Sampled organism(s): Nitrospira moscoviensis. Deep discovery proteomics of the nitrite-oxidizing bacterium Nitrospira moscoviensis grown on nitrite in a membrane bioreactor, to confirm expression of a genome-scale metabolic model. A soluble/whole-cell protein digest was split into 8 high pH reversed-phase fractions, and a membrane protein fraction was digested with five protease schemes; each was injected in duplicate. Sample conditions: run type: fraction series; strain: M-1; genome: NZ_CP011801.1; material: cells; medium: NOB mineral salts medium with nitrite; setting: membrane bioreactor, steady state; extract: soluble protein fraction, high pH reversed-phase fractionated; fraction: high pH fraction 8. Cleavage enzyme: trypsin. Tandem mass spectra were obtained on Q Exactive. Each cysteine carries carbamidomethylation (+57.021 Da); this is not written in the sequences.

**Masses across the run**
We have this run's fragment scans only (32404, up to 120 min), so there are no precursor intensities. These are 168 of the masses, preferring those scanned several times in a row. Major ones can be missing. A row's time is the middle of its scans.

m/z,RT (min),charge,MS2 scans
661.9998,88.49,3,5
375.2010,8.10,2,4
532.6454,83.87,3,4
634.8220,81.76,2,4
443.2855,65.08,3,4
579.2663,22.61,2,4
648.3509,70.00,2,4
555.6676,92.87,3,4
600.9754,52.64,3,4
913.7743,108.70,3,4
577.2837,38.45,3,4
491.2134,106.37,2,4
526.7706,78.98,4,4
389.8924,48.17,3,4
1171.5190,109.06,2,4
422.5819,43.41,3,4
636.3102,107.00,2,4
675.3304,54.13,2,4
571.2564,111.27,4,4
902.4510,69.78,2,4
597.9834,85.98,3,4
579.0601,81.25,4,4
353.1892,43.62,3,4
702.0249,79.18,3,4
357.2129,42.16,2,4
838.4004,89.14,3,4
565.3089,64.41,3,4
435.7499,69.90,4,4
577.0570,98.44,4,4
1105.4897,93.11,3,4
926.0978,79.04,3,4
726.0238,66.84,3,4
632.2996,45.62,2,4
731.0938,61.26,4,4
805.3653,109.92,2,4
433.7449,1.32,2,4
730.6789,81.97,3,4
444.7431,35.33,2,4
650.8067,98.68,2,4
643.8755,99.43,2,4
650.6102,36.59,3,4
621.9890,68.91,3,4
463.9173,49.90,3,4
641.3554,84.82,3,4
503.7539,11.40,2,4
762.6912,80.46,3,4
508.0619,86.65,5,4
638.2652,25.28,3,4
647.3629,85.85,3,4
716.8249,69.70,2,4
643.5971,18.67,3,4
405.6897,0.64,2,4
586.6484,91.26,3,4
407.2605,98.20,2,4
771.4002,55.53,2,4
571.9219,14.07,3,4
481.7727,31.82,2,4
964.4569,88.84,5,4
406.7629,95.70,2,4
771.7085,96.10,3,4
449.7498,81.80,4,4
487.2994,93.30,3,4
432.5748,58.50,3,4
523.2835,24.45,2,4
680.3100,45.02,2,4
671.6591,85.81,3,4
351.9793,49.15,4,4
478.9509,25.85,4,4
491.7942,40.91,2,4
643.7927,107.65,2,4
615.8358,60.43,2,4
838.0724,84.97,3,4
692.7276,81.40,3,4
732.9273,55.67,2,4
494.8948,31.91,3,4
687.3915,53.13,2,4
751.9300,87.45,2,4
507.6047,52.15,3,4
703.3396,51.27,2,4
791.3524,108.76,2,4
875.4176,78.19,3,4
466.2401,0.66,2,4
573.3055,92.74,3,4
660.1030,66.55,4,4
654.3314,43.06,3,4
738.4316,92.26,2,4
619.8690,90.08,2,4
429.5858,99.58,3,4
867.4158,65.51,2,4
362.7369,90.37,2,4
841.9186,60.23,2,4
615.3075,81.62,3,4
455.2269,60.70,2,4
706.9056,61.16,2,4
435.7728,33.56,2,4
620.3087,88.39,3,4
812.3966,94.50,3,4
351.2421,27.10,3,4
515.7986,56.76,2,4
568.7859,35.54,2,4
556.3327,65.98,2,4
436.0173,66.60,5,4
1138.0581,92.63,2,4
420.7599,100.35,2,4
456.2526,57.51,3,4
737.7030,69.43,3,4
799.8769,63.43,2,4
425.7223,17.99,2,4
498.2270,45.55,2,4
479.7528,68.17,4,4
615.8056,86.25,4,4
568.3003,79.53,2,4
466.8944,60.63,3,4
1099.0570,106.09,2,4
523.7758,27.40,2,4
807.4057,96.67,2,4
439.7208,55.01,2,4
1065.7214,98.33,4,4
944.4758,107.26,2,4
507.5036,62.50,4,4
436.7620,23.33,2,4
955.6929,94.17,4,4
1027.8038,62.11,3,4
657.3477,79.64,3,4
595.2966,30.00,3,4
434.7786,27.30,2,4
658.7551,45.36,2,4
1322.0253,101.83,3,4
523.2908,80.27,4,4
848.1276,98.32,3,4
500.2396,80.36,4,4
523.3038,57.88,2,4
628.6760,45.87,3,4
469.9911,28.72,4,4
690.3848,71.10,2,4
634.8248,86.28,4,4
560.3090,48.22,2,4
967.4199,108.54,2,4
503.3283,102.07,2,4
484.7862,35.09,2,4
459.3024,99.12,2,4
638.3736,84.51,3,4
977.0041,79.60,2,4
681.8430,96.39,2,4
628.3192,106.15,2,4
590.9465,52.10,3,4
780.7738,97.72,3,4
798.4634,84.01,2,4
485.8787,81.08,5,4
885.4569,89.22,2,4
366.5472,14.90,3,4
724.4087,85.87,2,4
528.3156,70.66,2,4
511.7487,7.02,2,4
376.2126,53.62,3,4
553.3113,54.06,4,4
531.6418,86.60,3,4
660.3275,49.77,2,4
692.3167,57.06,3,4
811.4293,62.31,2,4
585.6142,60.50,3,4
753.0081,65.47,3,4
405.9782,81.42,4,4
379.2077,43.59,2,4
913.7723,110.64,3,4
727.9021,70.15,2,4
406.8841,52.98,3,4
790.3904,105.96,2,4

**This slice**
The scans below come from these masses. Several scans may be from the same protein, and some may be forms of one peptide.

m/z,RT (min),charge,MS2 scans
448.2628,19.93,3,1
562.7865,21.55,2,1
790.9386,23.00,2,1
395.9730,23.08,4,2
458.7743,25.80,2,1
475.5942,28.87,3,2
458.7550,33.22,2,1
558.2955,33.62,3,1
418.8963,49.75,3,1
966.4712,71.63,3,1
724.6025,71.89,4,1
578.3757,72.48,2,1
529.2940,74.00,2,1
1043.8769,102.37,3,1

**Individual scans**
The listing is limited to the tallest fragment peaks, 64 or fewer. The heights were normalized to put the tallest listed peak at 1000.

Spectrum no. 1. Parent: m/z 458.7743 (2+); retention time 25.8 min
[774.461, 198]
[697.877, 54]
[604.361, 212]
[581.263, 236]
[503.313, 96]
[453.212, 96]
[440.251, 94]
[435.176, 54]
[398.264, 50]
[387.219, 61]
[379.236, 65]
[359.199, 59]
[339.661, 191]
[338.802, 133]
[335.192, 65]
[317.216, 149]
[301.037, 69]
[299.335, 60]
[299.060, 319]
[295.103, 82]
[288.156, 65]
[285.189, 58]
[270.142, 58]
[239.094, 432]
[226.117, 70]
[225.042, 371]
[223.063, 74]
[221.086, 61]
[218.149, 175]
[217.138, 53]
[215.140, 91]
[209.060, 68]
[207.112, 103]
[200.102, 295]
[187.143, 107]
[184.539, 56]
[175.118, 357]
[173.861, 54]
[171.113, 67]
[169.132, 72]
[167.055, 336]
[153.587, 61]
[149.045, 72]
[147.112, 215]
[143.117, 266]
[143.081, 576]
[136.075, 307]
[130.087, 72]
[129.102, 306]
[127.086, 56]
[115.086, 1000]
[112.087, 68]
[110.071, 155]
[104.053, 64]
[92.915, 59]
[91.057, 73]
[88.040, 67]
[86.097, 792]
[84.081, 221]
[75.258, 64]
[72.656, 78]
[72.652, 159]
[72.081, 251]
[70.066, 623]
Identified fragments: 72.081 imm V, 84.081 imm K-NH3, 86.097 imm L/I, 115.086 a2, 129.102 y1-H2O, 130.087 y1-NH3, 143.081 b2, 147.112 y1, 200.102 b3, 218.149 y2, 270.142 internal TSV-H2O, 288.156 internal TSV, 317.216 y3, 387.219 internal TSVV, 503.313 y5, 604.361 y6, 774.461 y8
First choice: AAGLTSVVAK
Probability: 0.99
From: Putative TrmH family tRNA/rRNA methyltransferase YacO (yacO, A0A0K2GJM8)

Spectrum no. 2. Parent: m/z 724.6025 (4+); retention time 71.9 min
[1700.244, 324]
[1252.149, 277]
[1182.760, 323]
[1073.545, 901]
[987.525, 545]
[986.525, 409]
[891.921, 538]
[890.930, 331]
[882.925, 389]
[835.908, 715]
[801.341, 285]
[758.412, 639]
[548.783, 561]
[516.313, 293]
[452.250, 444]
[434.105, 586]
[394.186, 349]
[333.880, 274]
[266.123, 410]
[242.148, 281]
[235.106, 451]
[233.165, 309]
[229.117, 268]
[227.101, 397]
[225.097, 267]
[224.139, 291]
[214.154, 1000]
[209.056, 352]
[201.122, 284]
Identified fragments: 201.122 internal LD-CO, 214.154 a2, 224.139 b2-H2O, 225.097 internal SH, 227.101 internal PE, 229.117 internal LD, 235.106 internal FS, 242.148 b2, 266.123 internal QH, 452.250 b4-H2O, 516.313 y4, 758.412 y6, 835.908 y14++, 890.930 y15-H2O++, 986.525 y8, 1073.545 y9
First choice: QLLDFSQQHQPEFSHSDINQVIER
Probability: 0.90
From: histidine kinase (NITMOv2_3631, A0A0K2GGD8)

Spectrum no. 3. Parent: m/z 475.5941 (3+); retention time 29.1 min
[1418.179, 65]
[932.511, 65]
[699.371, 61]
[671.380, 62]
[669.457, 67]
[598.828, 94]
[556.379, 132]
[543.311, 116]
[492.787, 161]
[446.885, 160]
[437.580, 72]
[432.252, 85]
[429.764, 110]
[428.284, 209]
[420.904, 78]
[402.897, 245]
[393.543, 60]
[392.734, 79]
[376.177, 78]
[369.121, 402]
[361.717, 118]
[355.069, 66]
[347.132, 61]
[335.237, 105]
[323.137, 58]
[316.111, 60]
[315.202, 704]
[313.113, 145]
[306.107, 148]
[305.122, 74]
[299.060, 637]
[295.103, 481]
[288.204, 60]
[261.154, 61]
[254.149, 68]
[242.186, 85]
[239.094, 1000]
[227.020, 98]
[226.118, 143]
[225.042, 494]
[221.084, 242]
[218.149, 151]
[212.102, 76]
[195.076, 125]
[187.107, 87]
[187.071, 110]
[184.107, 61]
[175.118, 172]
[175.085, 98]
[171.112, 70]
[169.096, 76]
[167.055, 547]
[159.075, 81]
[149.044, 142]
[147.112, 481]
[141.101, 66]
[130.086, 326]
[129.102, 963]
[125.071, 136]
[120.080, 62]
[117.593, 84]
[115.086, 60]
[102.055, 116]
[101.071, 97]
Identified fragments: 101.071 imm Q, 102.055 imm E, 129.102 y1-H2O, 130.086 y1-NH3, 147.112 y1, 184.107 a2, 195.076 b2-NH3, 212.102 b2, 218.149 y2, 315.202 y3, 316.111 internal GEE, 323.137 b3-NH3, 335.237 y6++, 428.284 y4, 437.580 y12+++, 492.787 y9++, 543.311 y10++, 556.379 y5, 598.828 y11-NH3++, 669.457 y6
First choice: NPQTGEEIKIPAK
Probability: 0.99
From: Viral histone-like protein (hupB, A0A0K2GIF8)

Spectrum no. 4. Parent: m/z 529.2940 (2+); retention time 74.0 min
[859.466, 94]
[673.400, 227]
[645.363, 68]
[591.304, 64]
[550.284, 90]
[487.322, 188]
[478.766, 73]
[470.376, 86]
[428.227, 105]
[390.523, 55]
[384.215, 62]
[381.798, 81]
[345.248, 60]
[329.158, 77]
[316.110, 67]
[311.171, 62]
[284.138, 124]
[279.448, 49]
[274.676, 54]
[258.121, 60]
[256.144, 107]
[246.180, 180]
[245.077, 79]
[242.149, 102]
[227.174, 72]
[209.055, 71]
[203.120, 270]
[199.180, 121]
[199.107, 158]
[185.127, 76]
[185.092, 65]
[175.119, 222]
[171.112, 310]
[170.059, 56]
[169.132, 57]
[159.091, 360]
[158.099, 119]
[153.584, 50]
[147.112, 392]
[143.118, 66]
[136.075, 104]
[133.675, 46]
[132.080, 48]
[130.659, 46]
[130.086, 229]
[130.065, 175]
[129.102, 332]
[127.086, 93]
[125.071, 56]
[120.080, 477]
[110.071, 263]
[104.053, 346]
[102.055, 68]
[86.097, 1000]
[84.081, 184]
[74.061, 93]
Identified fragments: 74.061 a1, 84.081 imm K-NH3, 129.102 y1-H2O, 130.086 y1-NH3, 147.112 y1, 159.091 imm W, 171.112 a2, 199.107 b2, 242.149 internal AAV, 246.180 y2, 329.158 internal WAA, 345.248 y3, 428.227 internal WAAV, 478.766 y8++, 487.322 y5, 673.400 y6
First choice: TPWWAAVVK
Probability: 0.99
From: histidine kinase (NITMOv2_3631, A0A0K2GGD8)

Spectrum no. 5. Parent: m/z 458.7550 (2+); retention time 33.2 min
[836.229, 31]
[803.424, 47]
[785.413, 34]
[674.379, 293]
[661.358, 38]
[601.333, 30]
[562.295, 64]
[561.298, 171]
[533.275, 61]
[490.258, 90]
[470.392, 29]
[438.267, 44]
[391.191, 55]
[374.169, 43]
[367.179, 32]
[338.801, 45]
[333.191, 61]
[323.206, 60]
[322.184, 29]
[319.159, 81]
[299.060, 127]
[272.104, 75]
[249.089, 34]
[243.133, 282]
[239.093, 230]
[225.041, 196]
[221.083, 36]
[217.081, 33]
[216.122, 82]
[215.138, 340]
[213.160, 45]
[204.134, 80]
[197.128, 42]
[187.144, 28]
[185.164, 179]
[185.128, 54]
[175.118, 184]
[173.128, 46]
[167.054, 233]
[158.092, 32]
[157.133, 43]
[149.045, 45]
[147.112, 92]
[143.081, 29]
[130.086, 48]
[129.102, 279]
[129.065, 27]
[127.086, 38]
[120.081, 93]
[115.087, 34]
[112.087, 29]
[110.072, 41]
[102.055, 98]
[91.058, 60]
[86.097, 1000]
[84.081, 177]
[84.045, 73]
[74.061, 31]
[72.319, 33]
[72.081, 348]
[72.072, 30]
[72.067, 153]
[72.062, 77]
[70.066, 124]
Identified fragments: 72.081 imm V, 84.045 imm E-H2O, 86.097 imm L/I, 102.055 imm E, 112.087 imm R-NH3, 157.133 internal LA-CO, 158.092 y1-NH3, 175.118 y1, 185.128 internal LA, 215.138 a2, 217.081 internal SE, 243.133 b2, 374.169 y3-NH3, 391.191 y3, 490.258 y4, 561.298 y5, 674.379 y6, 785.413 y7-H2O, 803.424 y7
First choice: LELAVSER
Probability: 0.99
From: histidine kinase (NITMOv2_3631, A0A0K2GGD8)

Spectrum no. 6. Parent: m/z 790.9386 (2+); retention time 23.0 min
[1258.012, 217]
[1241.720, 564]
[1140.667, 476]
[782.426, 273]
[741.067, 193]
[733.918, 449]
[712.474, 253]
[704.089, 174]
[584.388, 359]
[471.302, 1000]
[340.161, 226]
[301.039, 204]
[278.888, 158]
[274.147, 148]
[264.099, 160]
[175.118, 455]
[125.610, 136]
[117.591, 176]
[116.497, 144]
Compared with scan 3, this peptide measures about 156.10 Da heavier. Moved by the same mass: that scan's y3 to 471.302 (y4 here), y4 to 584.388 (y5 here), y5 to 712.474 (y6 here).
Identified fragments: 175.118 y1, 340.161 b3, 471.302 y4, 584.388 y5, 712.474 y6, 733.918 y13++, 782.426 p-NH3++, 1140.667 y10, 1241.720 y11
First choice: NPQTGEEIKIPAKR
Probability: 0.99
From: Viral histone-like protein (hupB, A0A0K2GIF8)

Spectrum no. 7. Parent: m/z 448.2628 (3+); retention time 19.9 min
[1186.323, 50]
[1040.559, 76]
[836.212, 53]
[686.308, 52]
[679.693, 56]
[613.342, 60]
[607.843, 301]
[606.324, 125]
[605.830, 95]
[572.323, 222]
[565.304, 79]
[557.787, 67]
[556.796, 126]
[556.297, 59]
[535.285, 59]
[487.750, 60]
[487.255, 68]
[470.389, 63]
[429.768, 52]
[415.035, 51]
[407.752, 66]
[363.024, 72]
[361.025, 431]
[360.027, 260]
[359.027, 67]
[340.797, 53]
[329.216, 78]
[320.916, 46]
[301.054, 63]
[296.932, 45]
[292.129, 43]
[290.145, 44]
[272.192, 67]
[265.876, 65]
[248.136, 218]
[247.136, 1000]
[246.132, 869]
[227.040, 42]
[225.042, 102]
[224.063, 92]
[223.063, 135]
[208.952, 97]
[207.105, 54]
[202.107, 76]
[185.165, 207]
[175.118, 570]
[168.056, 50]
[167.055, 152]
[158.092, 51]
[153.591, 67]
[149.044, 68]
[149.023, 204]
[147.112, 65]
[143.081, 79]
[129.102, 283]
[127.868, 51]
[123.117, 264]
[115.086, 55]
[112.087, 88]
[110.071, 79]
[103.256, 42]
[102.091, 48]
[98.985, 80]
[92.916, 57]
Identified fragments: 112.087 imm R-NH3, 158.092 y1-NH3, 175.118 y1, 290.145 y2, 572.323 y10++, 607.843 y11++
First choice: KAAATLVLREDR
Probability: 0.90
From: Putative Nucleotidyl transferase (NITMOv2_3740, A0A0K2GGR4)

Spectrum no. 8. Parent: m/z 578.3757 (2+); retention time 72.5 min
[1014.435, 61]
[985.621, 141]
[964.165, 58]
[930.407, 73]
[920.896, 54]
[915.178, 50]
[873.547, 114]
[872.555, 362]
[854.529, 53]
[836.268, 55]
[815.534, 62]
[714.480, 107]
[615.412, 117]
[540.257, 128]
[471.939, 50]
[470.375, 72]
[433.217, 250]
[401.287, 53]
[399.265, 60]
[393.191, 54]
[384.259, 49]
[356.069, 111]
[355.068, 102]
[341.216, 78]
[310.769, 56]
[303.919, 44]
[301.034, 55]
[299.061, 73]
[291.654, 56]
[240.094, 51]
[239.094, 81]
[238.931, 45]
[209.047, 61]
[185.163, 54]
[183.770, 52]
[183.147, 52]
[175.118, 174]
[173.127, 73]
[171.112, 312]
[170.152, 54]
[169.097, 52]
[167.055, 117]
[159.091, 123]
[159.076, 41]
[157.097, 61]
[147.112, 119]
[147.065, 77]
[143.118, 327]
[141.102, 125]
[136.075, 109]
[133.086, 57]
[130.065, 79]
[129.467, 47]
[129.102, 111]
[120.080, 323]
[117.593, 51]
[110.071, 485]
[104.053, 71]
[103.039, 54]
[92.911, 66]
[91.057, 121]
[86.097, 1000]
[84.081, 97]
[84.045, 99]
Identified fragments: 86.097 imm L/I, 143.118 a2, 171.112 b2, 175.118 y1, 341.216 b4, 384.259 y3-NH3, 399.265 y7-H2O++, 401.287 y3, 615.412 y5, 714.480 y6, 815.534 y7, 854.529 y8-H2O, 872.555 y8, 985.621 y9
First choice: AVIGTVTILLR
Probability: 0.99
From: histidine kinase (NITMOv2_3631, A0A0K2GGD8)

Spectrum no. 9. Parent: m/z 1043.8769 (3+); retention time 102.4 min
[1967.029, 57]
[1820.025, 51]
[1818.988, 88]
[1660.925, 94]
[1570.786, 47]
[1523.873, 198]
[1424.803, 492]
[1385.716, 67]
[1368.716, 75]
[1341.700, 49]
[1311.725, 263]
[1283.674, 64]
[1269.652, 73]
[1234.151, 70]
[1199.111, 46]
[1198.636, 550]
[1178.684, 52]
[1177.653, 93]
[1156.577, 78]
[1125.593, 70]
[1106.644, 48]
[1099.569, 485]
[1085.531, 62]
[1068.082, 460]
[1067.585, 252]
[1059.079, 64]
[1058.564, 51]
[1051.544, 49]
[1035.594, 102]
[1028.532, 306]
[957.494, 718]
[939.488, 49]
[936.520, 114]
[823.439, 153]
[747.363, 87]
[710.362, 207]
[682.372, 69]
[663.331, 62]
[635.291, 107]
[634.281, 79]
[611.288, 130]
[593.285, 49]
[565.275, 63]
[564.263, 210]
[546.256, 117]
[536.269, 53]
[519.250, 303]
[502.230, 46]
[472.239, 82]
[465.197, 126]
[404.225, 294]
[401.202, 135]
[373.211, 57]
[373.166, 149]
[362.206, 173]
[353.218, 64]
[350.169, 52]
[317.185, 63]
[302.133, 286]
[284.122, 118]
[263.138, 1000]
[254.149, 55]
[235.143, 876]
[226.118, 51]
Identified fragments: 235.143 a2, 263.138 b2, 284.122 internal DPA, 302.133 internal VSD, 350.169 internal YVS, 353.218 internal AAPI, 362.206 b3, 401.202 internal VSDV, 404.225 y3, 465.197 internal YVSD, 519.250 y4, 536.269 a5, 546.256 b5-H2O, 564.263 b5, 611.288 internal PAFGTH, 634.281 y5, 663.331 b6, 747.363 y6, 939.488 y8-H2O, 957.494 y8, 1028.532 y9, 1051.544 b20++, 1067.585 y20++, 1068.082 y20++ 13C, 1099.569 y10, 1198.636 y11, 1234.151 y23++, 1283.674 y24++, 1311.725 y12, 1424.803 y13, 1523.873 y14, 1660.925 y15, 1818.988 y17
First choice: VYVSDVAFDPAFGTHVLIVAAPILDDTQR
Probability: 0.99
From: histidine kinase (NITMOv2_3631, A0A0K2GGD8)

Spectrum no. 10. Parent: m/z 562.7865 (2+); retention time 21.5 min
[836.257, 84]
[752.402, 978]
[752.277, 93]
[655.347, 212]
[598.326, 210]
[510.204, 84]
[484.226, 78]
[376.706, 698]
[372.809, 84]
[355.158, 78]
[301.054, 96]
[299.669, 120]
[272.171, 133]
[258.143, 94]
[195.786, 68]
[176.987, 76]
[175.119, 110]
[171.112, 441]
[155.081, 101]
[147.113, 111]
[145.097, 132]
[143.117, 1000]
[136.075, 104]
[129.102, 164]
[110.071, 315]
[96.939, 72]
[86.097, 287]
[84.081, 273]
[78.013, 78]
Identified fragments: 86.097 imm L/I, 143.117 a2, 155.081 internal PG, 171.112 b2, 175.119 y1, 258.143 b3, 272.171 y2, 299.669 y5++, 355.158 b4-H2O, 376.706 y7++, 598.326 y5, 655.347 y6, 752.402 y7
First choice: GLSDPGPTQPR
Probability: 0.99
From: Putative Nucleotidyl transferase (NITMOv2_3740, A0A0K2GGR4)

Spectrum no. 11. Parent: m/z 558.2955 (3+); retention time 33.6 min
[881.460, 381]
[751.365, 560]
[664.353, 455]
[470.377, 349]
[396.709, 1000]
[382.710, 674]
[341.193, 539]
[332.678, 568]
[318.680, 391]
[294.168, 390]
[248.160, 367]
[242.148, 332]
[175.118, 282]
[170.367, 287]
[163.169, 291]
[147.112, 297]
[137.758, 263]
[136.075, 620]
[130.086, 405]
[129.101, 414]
Identified fragments: 129.101 y1-H2O, 130.086 y1-NH3, 136.075 imm Y, 147.112 y1, 242.148 internal QL, 248.160 y2, 294.168 b2, 332.678 b5++, 396.709 b6++, 664.353 b5, 751.365 y6-NH3, 881.460 y7
First choice: HRLEQQLQQYTTK
Probability: 0.90
From: histidine kinase (NITMOv2_3631, A0A0K2GGD8)

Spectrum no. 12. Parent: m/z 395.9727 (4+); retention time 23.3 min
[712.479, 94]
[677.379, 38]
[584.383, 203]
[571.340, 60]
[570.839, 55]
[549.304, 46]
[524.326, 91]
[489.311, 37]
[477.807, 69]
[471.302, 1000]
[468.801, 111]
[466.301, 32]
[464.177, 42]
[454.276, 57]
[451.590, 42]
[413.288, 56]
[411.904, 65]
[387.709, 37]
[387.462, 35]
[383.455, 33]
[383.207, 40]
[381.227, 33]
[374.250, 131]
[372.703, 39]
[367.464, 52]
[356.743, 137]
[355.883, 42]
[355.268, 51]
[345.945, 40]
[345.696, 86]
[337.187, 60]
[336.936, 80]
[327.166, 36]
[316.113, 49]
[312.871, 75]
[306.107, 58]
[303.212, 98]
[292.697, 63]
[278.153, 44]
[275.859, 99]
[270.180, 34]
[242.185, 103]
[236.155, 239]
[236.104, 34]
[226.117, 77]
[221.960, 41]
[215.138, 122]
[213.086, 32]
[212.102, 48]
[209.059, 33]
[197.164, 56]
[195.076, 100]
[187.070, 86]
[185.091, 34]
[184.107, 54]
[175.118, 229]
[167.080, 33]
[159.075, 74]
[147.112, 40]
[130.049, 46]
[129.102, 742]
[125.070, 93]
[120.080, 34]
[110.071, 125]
The same neutral mass as scan 6, in a different charge state and at about the same time. The peaks in common include scan 6's y1, y4, y5 and y6.
Identified fragments: 159.075 internal TG, 175.118 y1, 184.107 a2, 187.070 internal GE, 195.076 b2-NH3, 212.102 b2, 226.117 internal PQ, 236.155 y4++, 242.185 internal IK, 275.859 y7+++, 292.697 y5++, 303.212 y2, 316.113 internal GEE, 327.166 internal PQT, 355.268 internal IKI, 356.743 y6++, 367.464 y13++++, 374.250 y3, 413.288 y7++, 454.276 y4-NH3, 468.801 y8-H2O++, 471.302 y4, 477.807 y8++, 570.839 y10++, 571.340 y10++ 13C, 584.383 y5, 712.479 y6
First choice: NPQTGEEIKIPAKR
Probability: 0.99
From: Viral histone-like protein (hupB, A0A0K2GIF8)

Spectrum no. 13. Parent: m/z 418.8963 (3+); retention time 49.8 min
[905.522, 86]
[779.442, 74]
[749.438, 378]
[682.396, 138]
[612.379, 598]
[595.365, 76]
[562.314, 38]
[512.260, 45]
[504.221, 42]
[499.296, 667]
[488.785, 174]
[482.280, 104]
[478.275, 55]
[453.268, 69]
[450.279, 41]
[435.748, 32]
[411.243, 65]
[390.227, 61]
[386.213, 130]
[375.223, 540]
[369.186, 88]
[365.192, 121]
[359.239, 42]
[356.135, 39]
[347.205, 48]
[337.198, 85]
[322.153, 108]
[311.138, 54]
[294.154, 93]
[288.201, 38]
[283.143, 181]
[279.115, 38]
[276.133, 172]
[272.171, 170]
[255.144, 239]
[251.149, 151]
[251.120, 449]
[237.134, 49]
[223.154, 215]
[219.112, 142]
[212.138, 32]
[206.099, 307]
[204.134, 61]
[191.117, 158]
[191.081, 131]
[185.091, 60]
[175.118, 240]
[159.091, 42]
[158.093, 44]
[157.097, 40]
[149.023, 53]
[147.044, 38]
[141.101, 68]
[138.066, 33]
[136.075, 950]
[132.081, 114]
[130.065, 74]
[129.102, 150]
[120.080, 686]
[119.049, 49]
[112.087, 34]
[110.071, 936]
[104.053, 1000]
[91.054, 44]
Identified fragments: 104.053 imm M, 110.071 imm H, 112.087 imm R-NH3, 120.080 imm F, 129.102 internal GV-CO, 157.097 internal GV, 158.093 y1-NH3, 175.118 y1, 191.117 internal FA-CO, 219.112 internal FA, 223.154 internal HI-CO, 237.134 internal VH, 251.120 a2, 251.149 internal HI, 255.144 y2-NH3, 272.171 y2, 276.133 internal FAG, 279.115 b2, 294.154 internal GVH, 322.153 b6++, 365.192 internal AGVH, 369.186 y3-NH3, 375.223 y6++, 386.213 y3, 453.268 y8++, 478.275 internal HILN, 488.785 y9++, 499.296 y4, 562.314 y10++, 612.379 y5, 749.438 y6, 905.522 y8
First choice: MFAGVHILNPR
Probability: 0.99
From: Putative Nucleotidyl transferase (NITMOv2_3740, A0A0K2GGR4)
Probably co-isolated: YFYPSLAVHR [z=3] - 311.138 b2, 411.243 y3, 482.280 y4, 595.365 y5, 682.396 y6

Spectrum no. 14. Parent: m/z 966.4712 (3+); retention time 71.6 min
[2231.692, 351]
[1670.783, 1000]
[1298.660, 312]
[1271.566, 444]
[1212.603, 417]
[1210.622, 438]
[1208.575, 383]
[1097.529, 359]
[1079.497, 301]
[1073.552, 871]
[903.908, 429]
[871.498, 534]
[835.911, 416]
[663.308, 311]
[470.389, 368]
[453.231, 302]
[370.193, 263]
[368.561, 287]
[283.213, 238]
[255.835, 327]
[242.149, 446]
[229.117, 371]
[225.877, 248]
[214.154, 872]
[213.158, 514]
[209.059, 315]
Identified fragments: 213.158 internal VI, 214.154 a2, 229.117 internal LD, 242.149 b2, 453.231 b4-NH3, 835.911 y14++, 871.498 y7, 1073.552 y9, 1097.529 b9, 1208.575 b10-NH3, 1210.622 y10, 1670.783 y14
First choice: QLLDFSQQHQPEFSHSDINQVIER at M+2
Probability: 0.85
Other contenders: something else (0.15)
From: histidine kinase (NITMOv2_3631, A0A0K2GGD8)

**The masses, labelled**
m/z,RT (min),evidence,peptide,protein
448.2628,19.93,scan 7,KAAATLVLREDR,Putative Nucleotidyl transferase (A0A0K2GGR4)
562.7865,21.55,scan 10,GLSDPGPTQPR,Putative Nucleotidyl transferase (A0A0K2GGR4)
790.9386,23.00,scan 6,NPQTGEEIKIPAKR,hupB
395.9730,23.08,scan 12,NPQTGEEIKIPAKR,hupB
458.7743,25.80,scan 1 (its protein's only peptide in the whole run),AAGLTSVVAK,yacO (rests on one peptide)
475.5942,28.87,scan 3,NPQTGEEIKIPAK,hupB
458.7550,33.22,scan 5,LELAVSER,histidine kinase (A0A0K2GGD8)
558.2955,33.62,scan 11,HRLEQQLQQYTTK,histidine kinase (A0A0K2GGD8)
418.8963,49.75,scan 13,MFAGVHILNPR,Putative Nucleotidyl transferase (A0A0K2GGR4)
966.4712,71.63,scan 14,QLLDFSQQHQPEFSHSDINQVIER at M+2,histidine kinase (A0A0K2GGD8)
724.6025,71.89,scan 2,QLLDFSQQHQPEFSHSDINQVIER,histidine kinase (A0A0K2GGD8)
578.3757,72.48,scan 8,AVIGTVTILLR,histidine kinase (A0A0K2GGD8)
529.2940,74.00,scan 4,TPWWAAVVK,histidine kinase (A0A0K2GGD8)
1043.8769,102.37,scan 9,VYVSDVAFDPAFGTHVLIVAAPILDDTQR,histidine kinase (A0A0K2GGD8)

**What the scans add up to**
- Scans 2, 4, 5, 8, 9, 11 and 14: 6 peptides of histidine kinase (NITMOv2_3631, A0A0K2GGD8). These scans cover residues 169-177, 183-222, 537-557 and 890-913 of its 1059 residues.
- Scans 3, 6 and 12: 2 peptides of Viral histone-like protein (hupB, A0A0K2GIF8). These scans cover residues 64-77 of its 96 residues.
- Scans 7, 10 and 13: 3 peptides of Putative Nucleotidyl transferase (NITMOv2_3740, A0A0K2GGR4). These scans cover residues 125-136 and 159-180 of its 246 residues.